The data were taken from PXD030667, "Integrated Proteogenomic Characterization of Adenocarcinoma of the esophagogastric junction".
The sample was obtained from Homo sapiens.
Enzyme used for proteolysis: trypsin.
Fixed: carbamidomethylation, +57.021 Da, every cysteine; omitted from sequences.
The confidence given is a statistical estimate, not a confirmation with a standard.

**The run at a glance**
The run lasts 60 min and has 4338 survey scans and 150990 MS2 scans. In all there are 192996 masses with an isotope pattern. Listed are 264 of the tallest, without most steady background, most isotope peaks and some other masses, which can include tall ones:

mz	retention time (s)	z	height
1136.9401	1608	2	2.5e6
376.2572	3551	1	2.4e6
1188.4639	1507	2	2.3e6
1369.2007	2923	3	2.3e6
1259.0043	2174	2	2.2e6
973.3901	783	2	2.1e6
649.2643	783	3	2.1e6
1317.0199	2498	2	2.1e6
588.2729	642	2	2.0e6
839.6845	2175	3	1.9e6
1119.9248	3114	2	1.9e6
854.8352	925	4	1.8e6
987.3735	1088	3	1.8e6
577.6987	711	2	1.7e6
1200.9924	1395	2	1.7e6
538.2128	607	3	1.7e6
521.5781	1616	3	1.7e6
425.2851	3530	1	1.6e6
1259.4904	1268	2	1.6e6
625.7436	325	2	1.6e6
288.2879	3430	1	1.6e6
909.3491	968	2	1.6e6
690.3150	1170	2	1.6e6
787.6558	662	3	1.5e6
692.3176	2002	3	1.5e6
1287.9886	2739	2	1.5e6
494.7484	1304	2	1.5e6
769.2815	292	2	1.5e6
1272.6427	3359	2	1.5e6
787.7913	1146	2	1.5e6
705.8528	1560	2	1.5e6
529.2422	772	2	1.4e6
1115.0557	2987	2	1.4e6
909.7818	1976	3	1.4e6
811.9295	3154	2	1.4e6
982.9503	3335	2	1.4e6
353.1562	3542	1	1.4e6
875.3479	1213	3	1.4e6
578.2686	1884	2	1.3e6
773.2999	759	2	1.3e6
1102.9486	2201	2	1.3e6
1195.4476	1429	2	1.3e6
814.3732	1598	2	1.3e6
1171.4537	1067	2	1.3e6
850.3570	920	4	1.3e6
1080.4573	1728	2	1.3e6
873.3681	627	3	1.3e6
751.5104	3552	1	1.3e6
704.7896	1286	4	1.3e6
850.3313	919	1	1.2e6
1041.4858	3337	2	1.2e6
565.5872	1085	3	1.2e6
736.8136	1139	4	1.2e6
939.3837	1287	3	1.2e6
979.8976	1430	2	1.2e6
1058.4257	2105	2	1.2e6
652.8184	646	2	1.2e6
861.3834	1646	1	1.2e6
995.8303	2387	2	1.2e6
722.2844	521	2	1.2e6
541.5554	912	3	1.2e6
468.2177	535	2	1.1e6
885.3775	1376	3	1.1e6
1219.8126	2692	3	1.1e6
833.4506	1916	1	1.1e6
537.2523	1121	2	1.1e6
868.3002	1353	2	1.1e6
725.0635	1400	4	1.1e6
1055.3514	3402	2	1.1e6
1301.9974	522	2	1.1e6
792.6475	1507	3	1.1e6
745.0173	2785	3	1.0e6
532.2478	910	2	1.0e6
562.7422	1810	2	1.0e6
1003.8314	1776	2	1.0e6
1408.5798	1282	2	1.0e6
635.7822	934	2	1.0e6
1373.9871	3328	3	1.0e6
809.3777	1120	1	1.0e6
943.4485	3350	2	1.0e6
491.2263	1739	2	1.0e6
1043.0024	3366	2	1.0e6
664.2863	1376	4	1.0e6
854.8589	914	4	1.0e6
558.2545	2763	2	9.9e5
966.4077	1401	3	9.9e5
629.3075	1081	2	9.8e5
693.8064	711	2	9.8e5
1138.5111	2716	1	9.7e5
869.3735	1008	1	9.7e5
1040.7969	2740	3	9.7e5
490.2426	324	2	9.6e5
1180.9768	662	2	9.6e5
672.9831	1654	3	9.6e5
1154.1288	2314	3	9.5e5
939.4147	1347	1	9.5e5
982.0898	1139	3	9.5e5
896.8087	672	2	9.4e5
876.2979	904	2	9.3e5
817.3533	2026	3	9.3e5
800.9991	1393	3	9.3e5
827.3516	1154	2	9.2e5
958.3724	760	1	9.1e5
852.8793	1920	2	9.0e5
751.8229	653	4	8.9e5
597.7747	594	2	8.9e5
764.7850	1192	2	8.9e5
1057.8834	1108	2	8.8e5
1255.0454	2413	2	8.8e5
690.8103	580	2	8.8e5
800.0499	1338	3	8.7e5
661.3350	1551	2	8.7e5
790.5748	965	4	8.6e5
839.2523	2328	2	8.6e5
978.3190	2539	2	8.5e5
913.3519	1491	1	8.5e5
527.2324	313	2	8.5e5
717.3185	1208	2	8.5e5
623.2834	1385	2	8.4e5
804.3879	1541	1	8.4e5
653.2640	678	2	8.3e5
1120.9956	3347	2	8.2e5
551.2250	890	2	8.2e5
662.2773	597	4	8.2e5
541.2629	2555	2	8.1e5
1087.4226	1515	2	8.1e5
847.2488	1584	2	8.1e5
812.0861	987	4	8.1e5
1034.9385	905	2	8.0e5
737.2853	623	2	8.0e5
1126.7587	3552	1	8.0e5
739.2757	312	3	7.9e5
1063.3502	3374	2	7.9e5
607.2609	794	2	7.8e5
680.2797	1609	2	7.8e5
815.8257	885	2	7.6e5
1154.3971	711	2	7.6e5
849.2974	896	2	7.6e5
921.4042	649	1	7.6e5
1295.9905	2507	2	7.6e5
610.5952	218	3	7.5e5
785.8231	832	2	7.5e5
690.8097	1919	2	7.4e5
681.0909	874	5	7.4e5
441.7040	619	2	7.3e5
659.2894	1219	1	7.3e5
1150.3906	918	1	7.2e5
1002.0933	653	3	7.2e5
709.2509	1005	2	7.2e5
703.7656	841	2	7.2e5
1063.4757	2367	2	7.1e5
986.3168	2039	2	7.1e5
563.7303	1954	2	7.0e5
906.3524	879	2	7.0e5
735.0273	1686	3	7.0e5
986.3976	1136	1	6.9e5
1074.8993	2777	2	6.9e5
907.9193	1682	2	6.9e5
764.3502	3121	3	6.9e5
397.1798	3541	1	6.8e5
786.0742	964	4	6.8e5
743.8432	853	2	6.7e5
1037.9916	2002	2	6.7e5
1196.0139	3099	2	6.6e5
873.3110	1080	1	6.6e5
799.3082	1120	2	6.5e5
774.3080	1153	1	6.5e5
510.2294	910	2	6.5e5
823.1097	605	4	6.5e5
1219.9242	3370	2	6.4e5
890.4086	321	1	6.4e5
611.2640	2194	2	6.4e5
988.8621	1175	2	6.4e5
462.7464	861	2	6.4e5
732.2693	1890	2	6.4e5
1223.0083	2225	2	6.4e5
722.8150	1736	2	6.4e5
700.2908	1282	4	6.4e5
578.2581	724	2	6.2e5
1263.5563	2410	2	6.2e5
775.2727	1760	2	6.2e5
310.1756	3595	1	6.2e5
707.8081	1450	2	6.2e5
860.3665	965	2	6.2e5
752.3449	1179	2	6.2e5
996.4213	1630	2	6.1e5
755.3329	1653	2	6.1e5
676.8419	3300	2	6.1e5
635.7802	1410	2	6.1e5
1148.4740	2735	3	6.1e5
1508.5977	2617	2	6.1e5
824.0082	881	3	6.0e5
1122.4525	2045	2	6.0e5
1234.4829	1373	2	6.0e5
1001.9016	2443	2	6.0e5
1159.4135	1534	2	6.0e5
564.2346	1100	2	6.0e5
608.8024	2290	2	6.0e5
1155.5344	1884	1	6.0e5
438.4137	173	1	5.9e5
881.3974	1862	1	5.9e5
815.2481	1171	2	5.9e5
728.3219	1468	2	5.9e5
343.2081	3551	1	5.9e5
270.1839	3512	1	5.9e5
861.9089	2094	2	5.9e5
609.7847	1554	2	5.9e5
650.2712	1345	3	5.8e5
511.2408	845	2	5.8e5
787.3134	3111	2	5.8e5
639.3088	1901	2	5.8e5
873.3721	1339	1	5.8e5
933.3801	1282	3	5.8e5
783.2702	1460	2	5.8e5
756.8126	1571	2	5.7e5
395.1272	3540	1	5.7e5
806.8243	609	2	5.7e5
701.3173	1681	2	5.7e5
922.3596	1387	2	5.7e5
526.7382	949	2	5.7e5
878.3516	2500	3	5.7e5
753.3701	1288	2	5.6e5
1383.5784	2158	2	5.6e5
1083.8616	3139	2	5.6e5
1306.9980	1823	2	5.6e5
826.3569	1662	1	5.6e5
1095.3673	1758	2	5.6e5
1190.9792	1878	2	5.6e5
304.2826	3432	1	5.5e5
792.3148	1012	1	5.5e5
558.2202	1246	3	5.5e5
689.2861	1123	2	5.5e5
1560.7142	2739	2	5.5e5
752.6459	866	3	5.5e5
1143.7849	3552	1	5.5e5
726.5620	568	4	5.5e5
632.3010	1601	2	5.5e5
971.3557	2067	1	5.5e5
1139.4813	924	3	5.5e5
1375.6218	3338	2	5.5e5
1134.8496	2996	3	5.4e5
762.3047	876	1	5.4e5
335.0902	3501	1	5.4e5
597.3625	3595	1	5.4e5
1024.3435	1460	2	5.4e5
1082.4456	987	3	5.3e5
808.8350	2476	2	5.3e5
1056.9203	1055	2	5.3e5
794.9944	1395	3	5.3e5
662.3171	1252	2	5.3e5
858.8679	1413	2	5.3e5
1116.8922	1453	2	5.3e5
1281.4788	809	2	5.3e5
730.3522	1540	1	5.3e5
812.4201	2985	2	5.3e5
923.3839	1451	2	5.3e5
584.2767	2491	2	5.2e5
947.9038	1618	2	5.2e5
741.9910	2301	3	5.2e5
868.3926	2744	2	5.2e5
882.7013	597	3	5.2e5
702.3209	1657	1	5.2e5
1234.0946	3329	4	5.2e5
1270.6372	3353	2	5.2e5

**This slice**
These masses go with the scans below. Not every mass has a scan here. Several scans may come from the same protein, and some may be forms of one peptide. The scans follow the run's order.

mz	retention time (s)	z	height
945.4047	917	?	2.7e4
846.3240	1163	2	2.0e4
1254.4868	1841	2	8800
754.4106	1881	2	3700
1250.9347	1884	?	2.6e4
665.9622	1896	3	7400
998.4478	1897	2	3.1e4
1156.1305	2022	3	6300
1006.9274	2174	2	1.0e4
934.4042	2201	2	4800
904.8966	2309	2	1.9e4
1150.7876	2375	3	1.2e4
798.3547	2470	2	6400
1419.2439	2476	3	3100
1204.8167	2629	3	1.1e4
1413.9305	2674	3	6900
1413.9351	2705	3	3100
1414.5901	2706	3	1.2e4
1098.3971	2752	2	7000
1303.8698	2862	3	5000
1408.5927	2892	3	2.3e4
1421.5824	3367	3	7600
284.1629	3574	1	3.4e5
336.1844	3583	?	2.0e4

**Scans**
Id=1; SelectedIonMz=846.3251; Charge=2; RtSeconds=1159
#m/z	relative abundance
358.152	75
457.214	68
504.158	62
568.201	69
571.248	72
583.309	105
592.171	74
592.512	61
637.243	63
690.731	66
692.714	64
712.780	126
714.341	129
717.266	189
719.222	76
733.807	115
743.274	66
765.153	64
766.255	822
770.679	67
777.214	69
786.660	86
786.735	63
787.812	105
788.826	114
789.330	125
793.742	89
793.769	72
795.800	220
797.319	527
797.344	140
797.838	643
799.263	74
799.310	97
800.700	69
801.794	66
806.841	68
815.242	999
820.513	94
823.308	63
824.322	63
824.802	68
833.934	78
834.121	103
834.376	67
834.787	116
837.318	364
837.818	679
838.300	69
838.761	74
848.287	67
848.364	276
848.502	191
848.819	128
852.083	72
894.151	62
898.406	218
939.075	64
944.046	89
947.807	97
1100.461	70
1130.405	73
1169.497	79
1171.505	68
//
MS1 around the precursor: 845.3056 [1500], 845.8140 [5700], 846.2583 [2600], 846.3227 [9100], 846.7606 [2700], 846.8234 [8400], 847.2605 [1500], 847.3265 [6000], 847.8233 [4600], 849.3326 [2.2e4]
Peak identities: 837.818 p-H2O 2+ isotope, 797.319 p-H3PO4 2+, 837.318 p-H2O 2+, 898.406 y8, 583.309 y5, 592.171 b5, 1100.461 y10, 1171.505 y11
Proposed peptide: T[+79.9663]HSDASDDEAFTTSK 60% / THS[+79.9663]DASDDEAFTTSK 30%
Positional isomers that this scan does not fully resolve.
From: Rho GTPase-activating protein 5 (ARHGAP5, Q13017)

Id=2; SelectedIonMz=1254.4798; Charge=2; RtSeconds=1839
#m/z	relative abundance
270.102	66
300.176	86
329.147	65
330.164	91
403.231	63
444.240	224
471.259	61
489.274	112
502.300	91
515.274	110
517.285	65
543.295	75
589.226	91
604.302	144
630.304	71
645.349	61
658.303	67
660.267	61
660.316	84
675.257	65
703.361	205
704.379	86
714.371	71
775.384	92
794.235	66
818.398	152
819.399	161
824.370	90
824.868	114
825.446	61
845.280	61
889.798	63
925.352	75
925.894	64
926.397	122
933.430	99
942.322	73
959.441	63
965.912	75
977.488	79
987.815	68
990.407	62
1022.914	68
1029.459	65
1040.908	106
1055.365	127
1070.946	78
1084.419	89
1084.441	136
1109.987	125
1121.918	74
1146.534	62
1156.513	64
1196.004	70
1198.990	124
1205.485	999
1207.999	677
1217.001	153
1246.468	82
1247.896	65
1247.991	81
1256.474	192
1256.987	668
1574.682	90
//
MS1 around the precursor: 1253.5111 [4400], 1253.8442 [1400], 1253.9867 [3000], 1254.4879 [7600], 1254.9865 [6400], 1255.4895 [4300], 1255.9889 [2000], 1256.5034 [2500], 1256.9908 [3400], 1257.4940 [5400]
Peak identities: 1205.485 p-H3PO4 2+, 703.361 y6, 819.399 y7 isotope, 818.398 y7, 604.302 y5, 1084.441 y20-H3PO4 2+, 489.274 y4, 1040.908 y19-H3PO4 2+, 933.430 y8, 330.164 b3, 630.304 a7, 658.303 b7, 329.147 int AAAD, 471.259 y4-H2O
Proposed peptide: LESAAADFS[+79.9663]DEDEDDDVDGREK 90%
From: Striatin (STRN, O43815)

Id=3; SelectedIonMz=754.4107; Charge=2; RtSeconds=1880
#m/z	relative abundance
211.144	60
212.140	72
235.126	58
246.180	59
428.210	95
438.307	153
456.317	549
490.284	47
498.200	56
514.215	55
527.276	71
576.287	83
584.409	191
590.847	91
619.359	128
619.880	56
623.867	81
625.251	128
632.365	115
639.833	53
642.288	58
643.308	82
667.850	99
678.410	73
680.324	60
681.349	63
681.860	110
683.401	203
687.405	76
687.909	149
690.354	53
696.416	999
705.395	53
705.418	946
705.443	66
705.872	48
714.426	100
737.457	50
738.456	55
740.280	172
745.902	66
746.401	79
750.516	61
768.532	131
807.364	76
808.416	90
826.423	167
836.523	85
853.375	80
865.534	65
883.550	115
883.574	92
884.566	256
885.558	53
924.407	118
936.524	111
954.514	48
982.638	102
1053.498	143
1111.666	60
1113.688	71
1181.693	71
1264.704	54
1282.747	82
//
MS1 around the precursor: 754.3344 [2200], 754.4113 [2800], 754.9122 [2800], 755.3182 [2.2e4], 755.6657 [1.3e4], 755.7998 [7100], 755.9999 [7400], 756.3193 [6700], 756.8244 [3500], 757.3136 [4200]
Peak identities: 705.418 p-H3PO4 2+, 456.317 y4, 584.409 y5, 740.280 b6, 826.423 b8-H3PO4, 438.307 y4-H2O, 768.532 y7, 625.251 b5, 924.407 b8, 632.365 b12-H3PO4 2+, 883.550 y8, 681.860 y12-NH3 2+, 982.638 y9, 428.210 b4-H3PO4, 590.847 y11-H3PO4 2+, 853.375 b7, 746.401 p-NH3 2+ isotope, 212.140 b2-H2O, 527.276 b5-H3PO4, 745.902 p-NH3 2+, 865.534 y8-H2O, 681.349 b12 2+, 1111.666 y10, 211.144 int PL, 246.180 y2, 690.354 y12 2+, 639.833 y11 2+, 954.514 b9-H3PO4
Proposed peptide: KTS[+79.9663]EVDLAKPLVK 98%
From: Programmed cell death 6-interacting protein (PDCD6IP, Q8WUM4)

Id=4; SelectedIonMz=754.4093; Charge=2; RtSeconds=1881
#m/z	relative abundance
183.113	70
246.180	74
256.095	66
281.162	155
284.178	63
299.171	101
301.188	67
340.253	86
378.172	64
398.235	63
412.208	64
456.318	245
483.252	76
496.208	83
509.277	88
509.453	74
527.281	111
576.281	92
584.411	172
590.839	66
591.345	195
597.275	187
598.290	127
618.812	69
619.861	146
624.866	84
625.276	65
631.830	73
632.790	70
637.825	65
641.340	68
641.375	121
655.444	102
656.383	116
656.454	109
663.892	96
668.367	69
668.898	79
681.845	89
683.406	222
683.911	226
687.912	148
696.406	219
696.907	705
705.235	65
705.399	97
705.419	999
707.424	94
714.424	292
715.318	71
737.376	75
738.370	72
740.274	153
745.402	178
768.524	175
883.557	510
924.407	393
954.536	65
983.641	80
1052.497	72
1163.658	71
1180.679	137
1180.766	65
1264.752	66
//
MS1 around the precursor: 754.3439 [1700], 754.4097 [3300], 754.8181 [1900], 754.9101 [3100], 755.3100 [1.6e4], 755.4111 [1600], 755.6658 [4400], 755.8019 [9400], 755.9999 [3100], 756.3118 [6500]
Same precursor as scan 3 and at about the same time. Shared peaks include scan 3's b6, b8, y2, y4, y5, y7 and y8.
Peak identities: 705.419 p-H3PO4 2+, 883.557 y8, 924.407 b8, 456.318 y4, 745.402 p-H2O 2+, 768.524 y7, 584.411 y5, 740.274 b6, 1180.679 y11-H3PO4, 641.375 y12-H3PO4 2+, 527.281 b5-H3PO4, 655.444 y6, 299.171 b3-H3PO4, 681.845 y12-NH3 2+, 246.180 y2, 631.830 b11 2+, 1052.497 b9, 590.839 y11-H3PO4 2+, 954.536 b9-H3PO4
Proposed peptide: KTS[+79.9663]EVDLAKPLVK 95%
From: Programmed cell death 6-interacting protein (PDCD6IP, Q8WUM4)

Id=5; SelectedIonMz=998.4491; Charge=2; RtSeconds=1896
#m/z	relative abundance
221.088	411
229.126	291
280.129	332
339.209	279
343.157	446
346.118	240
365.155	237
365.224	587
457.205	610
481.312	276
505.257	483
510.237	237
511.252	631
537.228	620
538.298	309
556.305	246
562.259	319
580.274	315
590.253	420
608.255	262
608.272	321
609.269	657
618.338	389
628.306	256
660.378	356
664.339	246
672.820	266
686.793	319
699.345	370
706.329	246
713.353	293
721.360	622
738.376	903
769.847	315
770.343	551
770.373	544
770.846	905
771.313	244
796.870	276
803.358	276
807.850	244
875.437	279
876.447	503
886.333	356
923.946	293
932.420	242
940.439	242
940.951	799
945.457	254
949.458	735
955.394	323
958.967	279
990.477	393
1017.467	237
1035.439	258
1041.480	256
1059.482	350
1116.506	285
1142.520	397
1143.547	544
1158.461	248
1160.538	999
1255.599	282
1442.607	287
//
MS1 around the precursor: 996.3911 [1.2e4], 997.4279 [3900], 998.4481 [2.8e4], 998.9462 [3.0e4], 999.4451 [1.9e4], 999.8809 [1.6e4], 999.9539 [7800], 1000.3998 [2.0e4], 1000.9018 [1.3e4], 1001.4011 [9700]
Peak identities: 1160.538 y10-H3PO4, 770.846 y13 2+ isotope, 738.376 b8, 949.458 p-H3PO4 2+, 721.360 y13-H3PO4 2+, 537.228 b6-NH3, 457.205 b5, 770.343 y13 2+, 505.257 y4, 343.157 b4, 990.477 y8, 618.338 y5, 1059.482 y9-H3PO4, 608.272 b7-NH3, 1442.607 y12, 875.437 y7, 672.820 y12-H3PO4 2+, 932.420 y16-H2O 2+
Proposed peptide: GGIDNPAITS[+79.9663]DQELDDKK 90%
From: Rho GTPase-activating protein 5 (ARHGAP5, Q13017)

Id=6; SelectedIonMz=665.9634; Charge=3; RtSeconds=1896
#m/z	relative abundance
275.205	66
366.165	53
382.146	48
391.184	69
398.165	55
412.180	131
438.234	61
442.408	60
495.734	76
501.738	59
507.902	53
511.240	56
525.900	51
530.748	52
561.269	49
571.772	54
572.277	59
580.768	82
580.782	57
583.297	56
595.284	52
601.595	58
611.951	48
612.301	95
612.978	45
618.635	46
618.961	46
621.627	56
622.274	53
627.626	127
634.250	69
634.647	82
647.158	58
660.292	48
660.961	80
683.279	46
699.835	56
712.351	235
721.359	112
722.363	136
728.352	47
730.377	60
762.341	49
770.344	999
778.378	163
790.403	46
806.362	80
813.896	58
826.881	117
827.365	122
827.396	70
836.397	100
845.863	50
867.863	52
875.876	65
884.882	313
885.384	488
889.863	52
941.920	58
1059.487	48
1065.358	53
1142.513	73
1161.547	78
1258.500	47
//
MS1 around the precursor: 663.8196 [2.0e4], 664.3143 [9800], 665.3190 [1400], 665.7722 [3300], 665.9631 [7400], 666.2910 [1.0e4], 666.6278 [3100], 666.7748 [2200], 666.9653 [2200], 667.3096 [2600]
Peak identities: 770.344 y13 2+, 885.384 y15 2+ isotope, 884.882 y15 2+, 778.378 y14-H3PO4 2+, 827.365 y14 2+, 721.359 b8-NH3, 495.734 y8 2+, 275.205 y2, 875.876 y15-H2O 2+, 438.234 y7 2+, 580.782 y10-H3PO4 2+, 398.165 int DNPA, 1059.487 y9-H3PO4, 660.292 p-NH3 3+, 1258.500 y10
Proposed peptide: GGIDNPAITS[+79.9663]DQELDDKK 75% / GGIDNPAIT[+79.9663]SDQELDDKK 15%
Positional isomers that this scan does not fully resolve.
From: Rho GTPase-activating protein 5 (ARHGAP5, Q13017)

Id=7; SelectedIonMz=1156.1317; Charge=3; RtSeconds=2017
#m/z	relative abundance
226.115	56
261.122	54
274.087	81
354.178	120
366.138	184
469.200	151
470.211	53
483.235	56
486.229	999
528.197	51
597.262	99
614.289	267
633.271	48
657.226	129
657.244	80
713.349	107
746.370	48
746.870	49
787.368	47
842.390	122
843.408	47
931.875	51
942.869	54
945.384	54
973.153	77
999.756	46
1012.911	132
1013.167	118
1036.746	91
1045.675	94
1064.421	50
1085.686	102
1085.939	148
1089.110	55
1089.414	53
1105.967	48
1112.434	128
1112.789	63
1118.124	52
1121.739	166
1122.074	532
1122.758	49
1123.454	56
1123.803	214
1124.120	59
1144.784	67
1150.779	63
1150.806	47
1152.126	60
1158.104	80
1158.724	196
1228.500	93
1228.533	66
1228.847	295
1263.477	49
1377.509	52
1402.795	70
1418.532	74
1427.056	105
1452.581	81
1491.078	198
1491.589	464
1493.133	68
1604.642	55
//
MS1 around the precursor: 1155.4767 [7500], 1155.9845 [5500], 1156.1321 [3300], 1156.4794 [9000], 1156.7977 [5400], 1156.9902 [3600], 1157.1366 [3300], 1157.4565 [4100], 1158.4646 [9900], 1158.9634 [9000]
Peak identities: 486.229 y4, 1491.589 b26 2+ isotope, 614.289 y5, 1491.078 b26 2+, 469.200 y4-NH3, 1112.434 b19 2+, 842.390 y7, 354.178 int QPQ, 713.349 y6, 1427.056 b25 2+, 597.262 y5-NH3, 1418.532 b25-NH3 2+, 1123.454 p-H3PO4 3+, 261.122 y2, 1377.509 b24 2+
Proposed peptide: YGTELNQGDM[+15.9949]KPPSY[+79.9663]DSDEGNETEVQPQQN 25% / YGTELNQGDM[+15.9949]KPPSYDS[+79.9663]DEGNETEVQPQQN 10% / YGTELNQGDM[+15.9949]KPPS[+79.9663]YDSDEGNETEVQPQQN 10% / YGT[+79.9663]ELNQGDM[+15.9949]KPPSYDSDEGNETEVQPQQN 10%
Positional isomers that this scan does not fully resolve.
From: Striatin (STRN, O43815), if the peptide is right

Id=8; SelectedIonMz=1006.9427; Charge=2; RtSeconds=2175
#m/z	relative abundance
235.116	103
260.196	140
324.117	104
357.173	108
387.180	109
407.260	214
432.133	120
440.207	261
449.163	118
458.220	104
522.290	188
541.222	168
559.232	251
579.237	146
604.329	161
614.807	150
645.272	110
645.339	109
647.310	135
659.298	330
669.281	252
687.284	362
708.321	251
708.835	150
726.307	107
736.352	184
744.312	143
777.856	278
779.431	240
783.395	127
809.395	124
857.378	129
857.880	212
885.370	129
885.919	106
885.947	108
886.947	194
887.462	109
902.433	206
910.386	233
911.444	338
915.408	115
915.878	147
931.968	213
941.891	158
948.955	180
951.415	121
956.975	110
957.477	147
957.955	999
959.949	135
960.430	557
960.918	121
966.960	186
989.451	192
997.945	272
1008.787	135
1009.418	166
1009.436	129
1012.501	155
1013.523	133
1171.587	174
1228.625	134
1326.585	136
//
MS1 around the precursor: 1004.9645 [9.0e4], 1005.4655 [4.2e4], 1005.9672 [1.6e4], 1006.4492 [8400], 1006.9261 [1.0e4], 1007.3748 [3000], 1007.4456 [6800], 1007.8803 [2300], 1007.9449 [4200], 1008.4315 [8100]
Peak identities: 957.955 p-H3PO4 2+, 687.284 b8, 659.298 a8, 997.945 p-H2O 2+, 669.281 b8-H2O, 559.232 b6, 779.431 y6, 910.386 b11-H3PO4, 407.260 y3, 857.880 y16 2+ isotope, 522.290 y4, 736.352 y14-H3PO4 2+, 1171.587 y10-H3PO4, 541.222 b6-H2O, 941.891 y18-NH3 2+, 614.807 y11-H3PO4 2+, 744.312 b9, 260.196 y2, 1326.585 y11, 1228.625 y11-H3PO4, 857.378 y16 2+, 387.180 b4, 726.307 b9-H2O
Proposed peptide: LADSGDGAGPS[+79.9663]PEEKDFLK 99%
From: G-patch domain and KOW motifs-containing protein (GPKOW, Q92917)

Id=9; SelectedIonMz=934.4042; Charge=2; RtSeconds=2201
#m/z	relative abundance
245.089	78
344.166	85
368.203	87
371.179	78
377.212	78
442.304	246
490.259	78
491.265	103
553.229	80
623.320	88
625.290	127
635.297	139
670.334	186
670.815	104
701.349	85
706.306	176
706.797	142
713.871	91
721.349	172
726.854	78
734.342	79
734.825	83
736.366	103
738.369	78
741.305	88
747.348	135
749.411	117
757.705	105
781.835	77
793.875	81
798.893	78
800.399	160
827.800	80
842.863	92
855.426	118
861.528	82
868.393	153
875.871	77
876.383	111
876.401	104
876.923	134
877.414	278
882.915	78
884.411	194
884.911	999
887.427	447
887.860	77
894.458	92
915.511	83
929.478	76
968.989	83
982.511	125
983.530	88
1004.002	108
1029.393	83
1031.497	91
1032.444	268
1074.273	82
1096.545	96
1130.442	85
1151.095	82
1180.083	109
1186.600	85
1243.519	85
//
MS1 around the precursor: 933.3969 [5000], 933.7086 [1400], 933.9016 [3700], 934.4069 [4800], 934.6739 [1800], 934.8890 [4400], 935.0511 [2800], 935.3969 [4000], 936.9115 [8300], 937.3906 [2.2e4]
Relative to scan 5, this peptide measures about 128.09 Da lighter. The peaks in common include that scan's b8. Moved by the same mass, divided by the ion's charge: scan 5's y5 to 490.259 (y4 here), y7 to 747.348 (y6 here), y13 2+ to 706.306 (y12 2+ here).
Peak identities: 1032.444 y9-H3PO4, 706.306 y12 2+, 721.349 b8-NH3, 868.393 y15-H2O 2+, 747.348 y6, 625.290 b7, 1130.442 y9, 1243.519 y10, 1029.393 y8, 490.259 y4, 738.369 b8
Proposed peptide: GGIDNPAITS[+79.9663]DQELDDK 75% / GGIDNPAIT[+79.9663]SDQELDDK 15%
Positional isomers that this scan does not fully resolve.
From: Rho GTPase-activating protein 5 (ARHGAP5, Q13017)

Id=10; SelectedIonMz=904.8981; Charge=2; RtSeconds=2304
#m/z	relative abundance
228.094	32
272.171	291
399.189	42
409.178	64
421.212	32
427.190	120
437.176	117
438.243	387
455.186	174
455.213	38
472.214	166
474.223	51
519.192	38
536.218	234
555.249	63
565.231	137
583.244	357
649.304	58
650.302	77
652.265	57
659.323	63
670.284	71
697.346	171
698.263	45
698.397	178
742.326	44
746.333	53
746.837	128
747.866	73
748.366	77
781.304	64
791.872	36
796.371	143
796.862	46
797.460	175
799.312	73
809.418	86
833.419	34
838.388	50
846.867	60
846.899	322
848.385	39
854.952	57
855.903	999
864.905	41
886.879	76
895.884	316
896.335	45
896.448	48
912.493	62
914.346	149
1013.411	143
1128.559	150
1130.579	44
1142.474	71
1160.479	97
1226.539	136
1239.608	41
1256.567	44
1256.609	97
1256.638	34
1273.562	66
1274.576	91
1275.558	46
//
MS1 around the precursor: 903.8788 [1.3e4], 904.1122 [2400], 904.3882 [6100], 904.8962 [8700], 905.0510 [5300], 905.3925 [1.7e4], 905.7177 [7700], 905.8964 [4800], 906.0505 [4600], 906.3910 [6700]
Peak identities: 855.903 p-H3PO4 2+, 438.243 y4-H3PO4, 583.244 b5, 895.884 p-H2O 2+, 272.171 y2, 536.218 y4, 698.397 y6-H3PO4, 797.460 y7-H3PO4, 455.186 b4, 697.346 y12-H3PO4 2+, 1128.559 y10-H3PO4, 914.346 b8, 1013.411 b9, 796.371 y6, 565.231 b5-H2O, 1226.539 y10, 427.190 a4, 437.176 b4-H2O, 1256.609 y11-H3PO4, 1160.479 b10, 1274.576 b11 isotope, 748.366 y13-H3PO4 2+ isotope, 747.866 y13-H3PO4 2+, 799.312 b7, 1142.474 b10-H2O, 1273.562 b11, 781.304 b7-H2O, 555.249 a5, 912.493 y8-H3PO4, 649.304 y5, 652.265 b6-H2O, 746.333 y12 2+, 796.862 y13 2+, 896.335 b8-H2O, 519.192 y4-NH3
Proposed peptide: ESTHQSEDVFLPS[+79.9663]PR 99%
From: Rho GTPase-activating protein 5 (ARHGAP5, Q13017)

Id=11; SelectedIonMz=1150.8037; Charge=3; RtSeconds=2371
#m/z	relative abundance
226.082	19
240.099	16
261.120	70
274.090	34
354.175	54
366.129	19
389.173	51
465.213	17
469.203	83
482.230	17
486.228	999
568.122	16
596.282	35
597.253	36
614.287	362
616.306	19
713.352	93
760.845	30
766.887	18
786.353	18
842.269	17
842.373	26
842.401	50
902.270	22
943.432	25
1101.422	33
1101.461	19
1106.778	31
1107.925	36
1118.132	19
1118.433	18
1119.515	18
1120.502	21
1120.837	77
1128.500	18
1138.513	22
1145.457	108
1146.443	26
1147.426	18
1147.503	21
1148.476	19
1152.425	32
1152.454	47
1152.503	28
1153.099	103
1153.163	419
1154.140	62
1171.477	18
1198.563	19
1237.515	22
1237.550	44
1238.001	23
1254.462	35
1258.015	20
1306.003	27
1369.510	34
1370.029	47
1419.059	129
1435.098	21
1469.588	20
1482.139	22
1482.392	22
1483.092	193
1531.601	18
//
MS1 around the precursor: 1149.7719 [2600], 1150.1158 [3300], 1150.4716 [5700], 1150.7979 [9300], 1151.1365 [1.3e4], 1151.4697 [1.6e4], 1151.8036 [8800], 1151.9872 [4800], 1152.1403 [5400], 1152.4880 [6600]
Peak identities: 486.228 y4, 614.287 y5, 1483.092 b26 2+, 1419.059 b25 2+, 713.352 y6, 469.203 y4-NH3, 261.120 y2, 354.175 int QPQ, 389.173 y3, 842.401 y7, 1237.550 b11, 597.253 y5-NH3, 1254.462 b22 2+, 1369.510 b24 2+, 943.432 y8, 1469.588 y13-H2O, 366.129 int SYD, 1118.132 p-H3PO4 3+, 1531.601 b27 2+, 1171.477 y20 2+, 482.230 int QPQQ
Proposed peptide: YGTELNQGDMKPPSYDS[+79.9663]DEGNETEVQPQQN 30% / YGTELNQGDMKPPS[+79.9663]YDSDEGNETEVQPQQN 25% / YGTELNQGDMKPPSY[+79.9663]DSDEGNETEVQPQQN 25% / YGTELNQGDMKPPSYDSDEGNET[+79.9663]EVQPQQN 5%
Positional isomers that this scan does not fully resolve.
From: Striatin (STRN, O43815)

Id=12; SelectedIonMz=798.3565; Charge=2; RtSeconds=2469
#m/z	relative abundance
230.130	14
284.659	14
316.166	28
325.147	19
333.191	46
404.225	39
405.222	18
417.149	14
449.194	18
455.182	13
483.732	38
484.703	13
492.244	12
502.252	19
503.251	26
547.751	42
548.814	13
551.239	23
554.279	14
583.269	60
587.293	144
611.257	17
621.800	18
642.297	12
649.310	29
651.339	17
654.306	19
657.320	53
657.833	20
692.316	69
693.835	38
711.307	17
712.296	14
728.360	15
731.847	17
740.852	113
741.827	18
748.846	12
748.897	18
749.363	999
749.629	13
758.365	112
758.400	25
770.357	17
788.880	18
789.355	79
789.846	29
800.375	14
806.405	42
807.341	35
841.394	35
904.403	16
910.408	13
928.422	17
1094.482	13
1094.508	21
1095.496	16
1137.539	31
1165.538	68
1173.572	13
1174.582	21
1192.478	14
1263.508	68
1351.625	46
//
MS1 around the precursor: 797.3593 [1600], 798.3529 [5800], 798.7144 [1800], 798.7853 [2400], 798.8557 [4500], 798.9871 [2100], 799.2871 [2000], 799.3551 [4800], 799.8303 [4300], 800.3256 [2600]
Peak identities: 749.363 p-H3PO4 2+, 587.293 y9 2+, 789.355 b7, 692.316 y5, 1263.508 b11, 1165.538 b11-H3PO4, 583.269 b11-H3PO4 2+, 657.320 y11-H3PO4 2+, 333.191 y2, 1351.625 b12-H3PO4, 547.751 b10-H3PO4 2+, 806.405 b8-H3PO4, 404.225 y3, 483.732 b9-H3PO4 2+, 807.341 y6, 789.846 p-NH3 2+, 316.166 y2-NH3, 1094.508 b10-H3PO4, 325.147 b4-H3PO4, 741.827 y12 2+, 621.800 y10-H3PO4 2+, 770.357 int PLRDCQ, 904.403 b8, 1192.478 b10, 1173.572 y9, 642.297 int PLRDC
Proposed peptide: [+42.0106]-AAAS[+79.9663]PLRDCQAWK 99%
From: Tetratricopeptide repeat protein 38 (TTC38, Q5R3I4)

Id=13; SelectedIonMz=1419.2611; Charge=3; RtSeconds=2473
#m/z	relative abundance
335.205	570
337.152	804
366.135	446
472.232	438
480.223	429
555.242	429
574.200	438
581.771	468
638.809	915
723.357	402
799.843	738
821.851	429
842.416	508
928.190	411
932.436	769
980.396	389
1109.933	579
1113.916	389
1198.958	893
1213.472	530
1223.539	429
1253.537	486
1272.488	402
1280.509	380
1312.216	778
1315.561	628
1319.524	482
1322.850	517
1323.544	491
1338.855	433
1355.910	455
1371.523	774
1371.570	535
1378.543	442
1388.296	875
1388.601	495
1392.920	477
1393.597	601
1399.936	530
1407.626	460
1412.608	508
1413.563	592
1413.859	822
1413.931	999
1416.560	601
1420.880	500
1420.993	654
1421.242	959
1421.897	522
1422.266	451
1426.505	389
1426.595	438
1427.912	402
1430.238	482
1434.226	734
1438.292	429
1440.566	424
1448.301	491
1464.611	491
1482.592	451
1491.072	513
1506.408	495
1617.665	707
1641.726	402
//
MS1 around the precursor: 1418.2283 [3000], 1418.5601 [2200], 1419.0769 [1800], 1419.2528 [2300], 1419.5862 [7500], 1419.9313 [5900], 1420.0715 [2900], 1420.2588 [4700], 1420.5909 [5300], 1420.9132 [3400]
Peak identities: 1312.216 y33 3+, 1413.563 p-NH3 3+, 1213.472 b22-H2O 2+, 1253.537 b11, 1378.543 b25-NH3 2+, 480.223 y3
Proposed peptide: YGTELNQGDM[+15.9949]KPPSYDSDEGNETEVQPQQNS[+79.9663]QLM[+15.9949]WK 45% / FAPFFCANVTCLQY[+79.9663]YCEYCWASIHSRAGREFHK 10% / YGTELNQGDM[+15.9949]KPPSY[+79.9663]DSDEGNETEVQPQQNSQLM[+15.9949]WK 5%
From: Striatin (STRN, O43815), if the peptide is right

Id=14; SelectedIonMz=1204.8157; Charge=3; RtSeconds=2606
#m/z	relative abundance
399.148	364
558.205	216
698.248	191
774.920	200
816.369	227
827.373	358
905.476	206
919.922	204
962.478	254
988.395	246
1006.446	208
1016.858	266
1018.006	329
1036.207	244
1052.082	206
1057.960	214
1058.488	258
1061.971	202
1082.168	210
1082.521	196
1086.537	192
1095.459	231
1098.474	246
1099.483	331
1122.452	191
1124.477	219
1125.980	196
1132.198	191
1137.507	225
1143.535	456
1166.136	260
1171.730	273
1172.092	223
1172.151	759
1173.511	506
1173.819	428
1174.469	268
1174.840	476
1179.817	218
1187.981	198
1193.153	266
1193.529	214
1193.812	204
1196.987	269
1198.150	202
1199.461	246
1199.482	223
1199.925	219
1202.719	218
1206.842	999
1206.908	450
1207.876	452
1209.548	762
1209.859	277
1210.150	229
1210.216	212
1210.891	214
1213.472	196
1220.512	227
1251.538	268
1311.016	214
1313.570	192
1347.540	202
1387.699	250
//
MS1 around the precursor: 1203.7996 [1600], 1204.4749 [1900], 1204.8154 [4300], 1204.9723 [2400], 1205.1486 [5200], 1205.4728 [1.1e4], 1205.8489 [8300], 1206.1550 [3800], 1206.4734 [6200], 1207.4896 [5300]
Peak identities: none
Proposed peptide: no confident match

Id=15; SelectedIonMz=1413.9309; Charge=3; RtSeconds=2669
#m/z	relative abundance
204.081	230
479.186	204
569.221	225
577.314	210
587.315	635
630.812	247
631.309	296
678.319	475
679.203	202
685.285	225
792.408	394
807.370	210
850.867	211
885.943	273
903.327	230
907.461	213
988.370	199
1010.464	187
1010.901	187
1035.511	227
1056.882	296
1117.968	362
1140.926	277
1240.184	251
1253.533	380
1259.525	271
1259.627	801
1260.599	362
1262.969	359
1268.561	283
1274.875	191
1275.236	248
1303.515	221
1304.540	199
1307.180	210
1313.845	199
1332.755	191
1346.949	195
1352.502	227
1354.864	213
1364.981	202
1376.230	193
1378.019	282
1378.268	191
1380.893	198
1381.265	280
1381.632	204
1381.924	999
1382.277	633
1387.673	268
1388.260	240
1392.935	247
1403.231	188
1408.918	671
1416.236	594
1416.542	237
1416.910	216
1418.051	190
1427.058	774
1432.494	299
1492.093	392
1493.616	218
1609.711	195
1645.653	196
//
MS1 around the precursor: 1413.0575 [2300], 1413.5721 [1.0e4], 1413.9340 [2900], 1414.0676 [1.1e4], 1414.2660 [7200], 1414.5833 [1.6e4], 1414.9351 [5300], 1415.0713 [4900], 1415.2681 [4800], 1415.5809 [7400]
Peak identities: 1259.627 y10, 1427.058 b25 2+, 678.319 b6, 792.408 y6, 1253.533 b11, 1381.265 p-H3PO4 3+, 1140.926 b20 2+, 1387.673 y11, 577.314 y4, 1418.051 b25-H2O 2+
Proposed peptide: YGTELNQGDM[+15.9949]KPPSY[+79.9663]DSDEGNETEVQPQQNSQLMWK 20% / YGTELNQGDM[+15.9949]KPPS[+79.9663]YDSDEGNETEVQPQQNSQLMWK 15% / YGTELNQGDM[+15.9949]KPPSYDS[+79.9663]DEGNETEVQPQQNSQLMWK 10% / YGTELNQGDM[+15.9949]KPPSYDSDEGNET[+79.9663]EVQPQQNSQLMWK 10%
Positional isomers that this scan does not fully resolve.
From: Striatin (STRN, O43815), if the peptide is right

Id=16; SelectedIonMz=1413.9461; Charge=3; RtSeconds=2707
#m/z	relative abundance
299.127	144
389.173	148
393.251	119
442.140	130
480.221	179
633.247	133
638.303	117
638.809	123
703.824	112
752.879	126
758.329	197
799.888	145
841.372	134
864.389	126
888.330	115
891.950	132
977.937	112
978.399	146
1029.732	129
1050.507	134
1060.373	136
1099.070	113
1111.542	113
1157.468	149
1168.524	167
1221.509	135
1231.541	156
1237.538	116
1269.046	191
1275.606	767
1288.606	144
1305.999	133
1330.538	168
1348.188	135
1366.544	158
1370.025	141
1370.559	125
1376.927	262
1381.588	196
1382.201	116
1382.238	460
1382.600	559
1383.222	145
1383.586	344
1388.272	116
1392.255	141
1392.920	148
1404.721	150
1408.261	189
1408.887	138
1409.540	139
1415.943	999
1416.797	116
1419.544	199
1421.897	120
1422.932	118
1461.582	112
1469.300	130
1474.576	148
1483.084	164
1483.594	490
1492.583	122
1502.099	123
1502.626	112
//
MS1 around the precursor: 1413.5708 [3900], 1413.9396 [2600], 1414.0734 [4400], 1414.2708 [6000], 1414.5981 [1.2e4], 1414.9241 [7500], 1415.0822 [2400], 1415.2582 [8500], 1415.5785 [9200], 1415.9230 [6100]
Peak identities: 1275.606 y10, 1483.594 b26 2+ isotope, 1408.261 p-NH3 3+, 480.221 y3, 1483.084 b26 2+, 1474.576 b26-NH3 2+, 978.399 b9, 841.372 b15 2+, 1050.507 y8, 638.809 y10 2+ isotope, 1502.099 y25 2+, 638.303 y10 2+, 1237.538 b11
Proposed peptide: YGTELNQGDMKPPSYDSDEGNET[+79.9663]EVQPQQNSQLM[+15.9949]WK 20% / YGTELNQGDMKPPSYDS[+79.9663]DEGNETEVQPQQNSQLM[+15.9949]WK 15% / YGTELNQGDMKPPSY[+79.9663]DSDEGNETEVQPQQNSQLM[+15.9949]WK 10% / YGTELNQGDMKPPS[+79.9663]YDSDEGNETEVQPQQNSQLM[+15.9949]WK 10%
Positional isomers that this scan does not fully resolve.
From: Striatin (STRN, O43815), if the peptide is right

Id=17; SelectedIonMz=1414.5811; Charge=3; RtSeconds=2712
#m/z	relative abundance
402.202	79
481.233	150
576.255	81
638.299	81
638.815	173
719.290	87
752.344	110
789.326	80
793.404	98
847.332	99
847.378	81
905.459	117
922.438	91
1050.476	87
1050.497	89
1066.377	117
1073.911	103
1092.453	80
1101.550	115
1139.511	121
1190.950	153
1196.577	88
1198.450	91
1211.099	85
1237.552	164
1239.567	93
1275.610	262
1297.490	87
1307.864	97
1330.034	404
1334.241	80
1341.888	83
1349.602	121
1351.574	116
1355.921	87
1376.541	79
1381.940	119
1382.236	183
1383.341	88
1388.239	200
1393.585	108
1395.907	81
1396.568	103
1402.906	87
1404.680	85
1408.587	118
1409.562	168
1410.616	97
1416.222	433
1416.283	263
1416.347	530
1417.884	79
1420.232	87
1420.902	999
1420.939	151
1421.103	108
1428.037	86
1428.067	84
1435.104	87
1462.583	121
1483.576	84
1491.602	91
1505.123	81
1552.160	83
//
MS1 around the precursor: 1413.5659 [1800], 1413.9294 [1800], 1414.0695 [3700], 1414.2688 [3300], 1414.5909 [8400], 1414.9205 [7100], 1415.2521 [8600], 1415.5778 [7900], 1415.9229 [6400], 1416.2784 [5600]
Peak identities: 1275.610 y10, 1237.552 b11, 1139.511 y19 2+, 1408.587 p-NH3 3+, 1396.568 y23-H2O 2+, 922.438 y7, 1050.497 y8, 1483.576 b26 2+, 638.299 y10 2+, 789.326 b7-NH3
Proposed peptide: YGTELNQGDMKPPS[+79.9663]YDSDEGN[+0.9840]ETEVQPQQNSQLM[+15.9949]WK picked at isotope +1 20% / YGTELNQGDMKPPS[+79.9663]YDSDEGNETEVQ[+0.9840]PQQNSQLM[+15.9949]WK picked at isotope +1 10% / YGTELNQGDMKPPS[+79.9663]YDSDEGNETEVQPQQNSQLM[+15.9949]WK picked at isotope +2 5% / YGTELNQGDMKPPSYDS[+79.9663]DEGNETEVQPQQNSQLM[+15.9949]WK picked at isotope +2 5%
From: Striatin (STRN, O43815), if the peptide is right

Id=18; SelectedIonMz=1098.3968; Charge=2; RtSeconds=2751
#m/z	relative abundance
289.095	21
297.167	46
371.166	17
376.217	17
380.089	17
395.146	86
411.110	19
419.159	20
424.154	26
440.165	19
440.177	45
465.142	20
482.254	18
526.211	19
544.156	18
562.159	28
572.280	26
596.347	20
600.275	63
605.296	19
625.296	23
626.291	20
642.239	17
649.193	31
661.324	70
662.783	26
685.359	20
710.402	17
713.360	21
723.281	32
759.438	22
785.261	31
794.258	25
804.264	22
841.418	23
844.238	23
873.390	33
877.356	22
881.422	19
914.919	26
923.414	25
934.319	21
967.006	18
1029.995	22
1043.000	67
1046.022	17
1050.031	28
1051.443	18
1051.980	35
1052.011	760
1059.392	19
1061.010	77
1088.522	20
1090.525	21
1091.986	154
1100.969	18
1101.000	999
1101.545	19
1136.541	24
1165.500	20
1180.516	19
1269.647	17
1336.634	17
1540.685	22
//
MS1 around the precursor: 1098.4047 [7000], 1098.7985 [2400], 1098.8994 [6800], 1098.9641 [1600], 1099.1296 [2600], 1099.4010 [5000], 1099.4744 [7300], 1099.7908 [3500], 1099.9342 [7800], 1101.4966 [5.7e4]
Peak identities: 600.275 b5, 873.390 b7, 649.193 y6-H3PO4, 562.159 y5-H2O, 572.280 a5, 713.360 b6, 934.319 y9-H3PO4, 465.142 y4
Proposed peptide: LHYDAICQYMGPS[+79.9663]DTDDD 75% / LHYDAICQYMGPSDT[+79.9663]DDD 10% / LHYDAICQY[+79.9663]MGPSDTDDD 5%
Positional isomers that this scan does not fully resolve.
From: G-patch domain and KOW motifs-containing protein (GPKOW, Q92917)

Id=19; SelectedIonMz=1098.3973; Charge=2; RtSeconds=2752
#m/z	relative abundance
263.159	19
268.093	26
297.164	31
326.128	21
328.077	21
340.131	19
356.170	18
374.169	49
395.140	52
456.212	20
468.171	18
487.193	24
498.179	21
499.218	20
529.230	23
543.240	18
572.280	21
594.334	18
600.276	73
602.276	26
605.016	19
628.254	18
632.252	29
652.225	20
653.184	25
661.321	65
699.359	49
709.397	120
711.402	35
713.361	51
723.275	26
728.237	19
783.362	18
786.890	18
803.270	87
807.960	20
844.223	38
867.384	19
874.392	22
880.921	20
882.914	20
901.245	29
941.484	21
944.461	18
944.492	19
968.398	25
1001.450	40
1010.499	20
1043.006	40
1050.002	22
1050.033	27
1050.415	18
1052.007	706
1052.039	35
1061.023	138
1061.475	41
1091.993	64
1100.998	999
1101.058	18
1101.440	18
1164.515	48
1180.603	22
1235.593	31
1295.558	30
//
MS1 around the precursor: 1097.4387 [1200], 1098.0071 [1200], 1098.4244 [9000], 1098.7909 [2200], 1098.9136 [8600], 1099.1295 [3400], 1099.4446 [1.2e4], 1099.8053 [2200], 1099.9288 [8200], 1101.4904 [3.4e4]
Peak identities: 803.270 y8-H3PO4, 600.276 b5, 713.361 b6, 1164.515 b9, 1001.450 b8, 844.223 y7, 1295.558 b10, 901.245 y8, 572.280 a5
Proposed peptide: LHYDAICQYMGPS[+79.9663]DTDDD 55% / LHYDAICQYMGPSDT[+79.9663]DDD 35%
Positional isomers that this scan does not fully resolve.
From: G-patch domain and KOW motifs-containing protein (GPKOW, Q92917)

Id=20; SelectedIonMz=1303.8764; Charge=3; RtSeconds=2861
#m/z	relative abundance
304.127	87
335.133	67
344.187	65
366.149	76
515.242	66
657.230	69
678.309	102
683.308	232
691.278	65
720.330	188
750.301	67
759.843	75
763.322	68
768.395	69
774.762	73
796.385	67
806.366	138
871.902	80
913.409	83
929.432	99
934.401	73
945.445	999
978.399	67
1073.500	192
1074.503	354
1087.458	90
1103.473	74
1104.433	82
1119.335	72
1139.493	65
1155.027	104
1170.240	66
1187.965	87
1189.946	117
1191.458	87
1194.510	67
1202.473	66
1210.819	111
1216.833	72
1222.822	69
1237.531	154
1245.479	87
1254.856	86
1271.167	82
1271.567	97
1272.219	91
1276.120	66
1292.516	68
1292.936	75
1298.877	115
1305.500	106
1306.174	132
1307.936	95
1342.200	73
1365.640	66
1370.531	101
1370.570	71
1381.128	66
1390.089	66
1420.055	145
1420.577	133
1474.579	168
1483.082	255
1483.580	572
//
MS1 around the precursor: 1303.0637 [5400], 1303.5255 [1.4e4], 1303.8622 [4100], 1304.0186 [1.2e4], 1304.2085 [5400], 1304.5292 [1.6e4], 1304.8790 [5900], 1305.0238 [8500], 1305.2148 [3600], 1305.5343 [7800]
Peak identities: 945.445 y8, 1483.580 b26 2+ isotope, 1483.082 b26 2+, 683.308 int PQQNSQ, 1073.500 y9, 720.330 y6, 1474.579 b26-NH3 2+, 1237.531 b11, 806.366 b7, 1189.946 b21 2+, 678.309 b6, 304.127 b3-H2O, 1245.479 b22-H2O 2+, 1104.433 b19 2+, 759.843 b14 2+, 978.399 b9
Proposed peptide: YGTELNQGDMKPPSYDS[+79.9663]DEGNETEVQPQQNSQLM 35% / YGTELNQGDMKPPSY[+79.9663]DSDEGNETEVQPQQNSQLM 30% / YGTELNQGDMKPPS[+79.9663]YDSDEGNETEVQPQQNSQLM 10% / YGTELNQGDMKPPSYDSDEGNET[+79.9663]EVQPQQNSQLM 10%
Positional isomers that this scan does not fully resolve.
From: Striatin (STRN, O43815)

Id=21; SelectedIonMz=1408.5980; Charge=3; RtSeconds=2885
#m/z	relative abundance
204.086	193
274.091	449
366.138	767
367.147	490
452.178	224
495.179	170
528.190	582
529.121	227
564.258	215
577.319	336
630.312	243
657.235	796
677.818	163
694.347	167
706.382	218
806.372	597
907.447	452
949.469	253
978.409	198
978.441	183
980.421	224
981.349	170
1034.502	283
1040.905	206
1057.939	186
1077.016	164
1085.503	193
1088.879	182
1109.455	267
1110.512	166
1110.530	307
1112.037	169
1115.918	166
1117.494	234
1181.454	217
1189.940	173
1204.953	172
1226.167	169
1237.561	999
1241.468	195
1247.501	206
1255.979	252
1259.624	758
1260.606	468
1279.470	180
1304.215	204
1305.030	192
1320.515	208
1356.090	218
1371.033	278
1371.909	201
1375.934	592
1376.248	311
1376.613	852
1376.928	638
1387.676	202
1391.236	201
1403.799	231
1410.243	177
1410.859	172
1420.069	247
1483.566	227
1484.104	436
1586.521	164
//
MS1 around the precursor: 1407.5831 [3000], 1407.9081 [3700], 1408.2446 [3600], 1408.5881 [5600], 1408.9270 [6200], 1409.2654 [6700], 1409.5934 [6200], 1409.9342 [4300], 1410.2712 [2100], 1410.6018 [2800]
Peak identities: 1237.561 b11, 1259.624 y10, 806.372 b7, 1375.934 p-H3PO4 3+, 577.319 y4, 1034.502 y8, 1109.455 b10, 630.312 y10 2+, 1181.454 b21-NH3 2+, 564.258 b5, 1320.515 b24-H3PO4 2+, 1387.676 y11, 978.409 b9, 1305.030 b23 2+, 1189.940 b21 2+, 694.347 y11 2+
Proposed peptide: YGTELNQGDMKPPS[+79.9663]YDSDEGNETEVQPQQNSQLMWK 25% / YGTELNQGDMKPPSYDS[+79.9663]DEGNETEVQPQQNSQLMWK 25% / YGTELNQGDMKPPSY[+79.9663]DSDEGNETEVQPQQNSQLMWK 20% / YGTELNQGDMKPPSYDSDEGNET[+79.9663]EVQPQQNSQLMWK 20%
Positional isomers that this scan does not fully resolve.
From: Striatin (STRN, O43815)

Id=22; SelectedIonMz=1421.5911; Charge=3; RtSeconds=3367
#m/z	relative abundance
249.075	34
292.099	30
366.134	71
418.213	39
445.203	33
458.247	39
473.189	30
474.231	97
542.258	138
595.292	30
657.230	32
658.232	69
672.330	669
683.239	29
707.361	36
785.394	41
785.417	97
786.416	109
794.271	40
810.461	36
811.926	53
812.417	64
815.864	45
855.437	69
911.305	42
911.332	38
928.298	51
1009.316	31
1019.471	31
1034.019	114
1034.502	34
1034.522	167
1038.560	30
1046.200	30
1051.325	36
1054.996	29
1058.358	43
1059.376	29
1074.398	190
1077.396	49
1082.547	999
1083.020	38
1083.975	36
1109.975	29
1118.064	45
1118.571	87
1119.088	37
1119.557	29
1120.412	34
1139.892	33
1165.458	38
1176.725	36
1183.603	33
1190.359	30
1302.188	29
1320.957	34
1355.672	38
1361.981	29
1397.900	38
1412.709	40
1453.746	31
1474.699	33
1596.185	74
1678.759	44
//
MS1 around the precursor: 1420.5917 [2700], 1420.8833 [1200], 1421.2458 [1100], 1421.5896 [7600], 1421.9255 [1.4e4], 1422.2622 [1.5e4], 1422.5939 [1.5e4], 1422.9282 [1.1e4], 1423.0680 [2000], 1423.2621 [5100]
Peak identities: 1082.547 y20 2+, 672.330 y6, 1074.398 b8, 1034.522 y19 2+ isotope, 542.258 int PPPYS, 1034.019 y19 2+, 785.417 y7, 474.231 y4, 1118.571 y21 2+ isotope, 855.437 y16 2+, 811.926 y15 2+, 1118.064 y21 2+, 1412.709 y13, 911.332 b7, 1355.672 y12, 683.239 b5
Proposed peptide: DCFPYNNYPDS[+79.9663]DDDTEAPPPYSPIGDDVQLLPTPSDR 65% / DCFPYNNYPDSDDDT[+79.9663]EAPPPYSPIGDDVQLLPTPSDR 20%
Positional isomers that this scan does not fully resolve.
From: Rho GTPase-activating protein 5 (ARHGAP5, Q13017)

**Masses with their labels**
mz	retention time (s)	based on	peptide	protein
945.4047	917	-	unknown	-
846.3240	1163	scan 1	T[+79.9663]HSDASDDEAFTTSK (site uncertain)	ARHGAP5
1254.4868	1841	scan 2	LESAAADFS[+79.9663]DEDEDDDVDGREK	STRN
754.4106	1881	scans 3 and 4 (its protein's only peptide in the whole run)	KTS[+79.9663]EVDLAKPLVK	PDCD6IP (rests on one peptide)
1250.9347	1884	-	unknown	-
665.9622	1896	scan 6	GGIDNPAITS[+79.9663]DQELDDKK (site uncertain)	ARHGAP5
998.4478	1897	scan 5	GGIDNPAITS[+79.9663]DQELDDKK	ARHGAP5
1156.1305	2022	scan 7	YGTELNQGDM[+15.9949]KPPSY[+79.9663]DSDEGNETEVQPQQN (only a guess)	STRN, if the peptide is right
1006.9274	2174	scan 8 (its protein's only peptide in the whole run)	LADSGDGAGPS[+79.9663]PEEKDFLK	GPKOW (rests on one peptide)
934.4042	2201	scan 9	GGIDNPAITS[+79.9663]DQELDDK (site uncertain)	ARHGAP5
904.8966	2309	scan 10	ESTHQSEDVFLPS[+79.9663]PR	ARHGAP5
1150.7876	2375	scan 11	YGTELNQGDMKPPSYDS[+79.9663]DEGNETEVQPQQN (site uncertain)	STRN
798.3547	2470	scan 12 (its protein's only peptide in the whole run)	[+42.0106]-AAAS[+79.9663]PLRDCQAWK	TTC38 (rests on one peptide)
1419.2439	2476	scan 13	YGTELNQGDM[+15.9949]KPPSYDSDEGNETEVQPQQNS[+79.9663]QLM[+15.9949]WK (only a guess)	STRN, if the peptide is right
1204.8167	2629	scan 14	unknown	-
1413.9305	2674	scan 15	YGTELNQGDM[+15.9949]KPPSY[+79.9663]DSDEGNETEVQPQQNSQLMWK (only a guess)	STRN, if the peptide is right
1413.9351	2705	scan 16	YGTELNQGDMKPPSYDSDEGNET[+79.9663]EVQPQQNSQLM[+15.9949]WK (only a guess)	STRN, if the peptide is right
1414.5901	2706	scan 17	YGTELNQGDMKPPS[+79.9663]YDSDEGN[+0.9840]ETEVQPQQNSQLM[+15.9949]WK picked at isotope +1 (only a guess)	STRN, if the peptide is right
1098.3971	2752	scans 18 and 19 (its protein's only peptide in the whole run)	LHYDAICQYMGPS[+79.9663]DTDDD (site uncertain)	GPKOW (rests on one peptide)
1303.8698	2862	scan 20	YGTELNQGDMKPPSYDS[+79.9663]DEGNETEVQPQQNSQLM (site uncertain)	STRN
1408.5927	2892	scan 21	YGTELNQGDMKPPS[+79.9663]YDSDEGNETEVQPQQNSQLMWK (site uncertain)	STRN
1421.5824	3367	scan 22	DCFPYNNYPDS[+79.9663]DDDTEAPPPYSPIGDDVQLLPTPSDR (site uncertain)	ARHGAP5
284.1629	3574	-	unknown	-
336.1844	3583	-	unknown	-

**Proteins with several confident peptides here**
- Scans 1, 5, 6, 9, 10 and 22: 5 peptides of Rho GTPase-activating protein 5 (ARHGAP5, Q13017). These scans cover residues 956-1007, 1171-1185 and 1209-1226 of its 1502 residues.
- Scans 2, 11, 20 and 21: 4 peptides of Striatin (STRN, O43815). These scans cover residues 121-156 and 237-258 of its 780 residues. Scans 7, 13, 15, 16 and 17 may belong here too.
- Scans 8, 18 and 19: 2 peptides of G-patch domain and KOW motifs-containing protein (GPKOW, Q92917). These scans cover residues 32-50 and 459-476 of its 476 residues.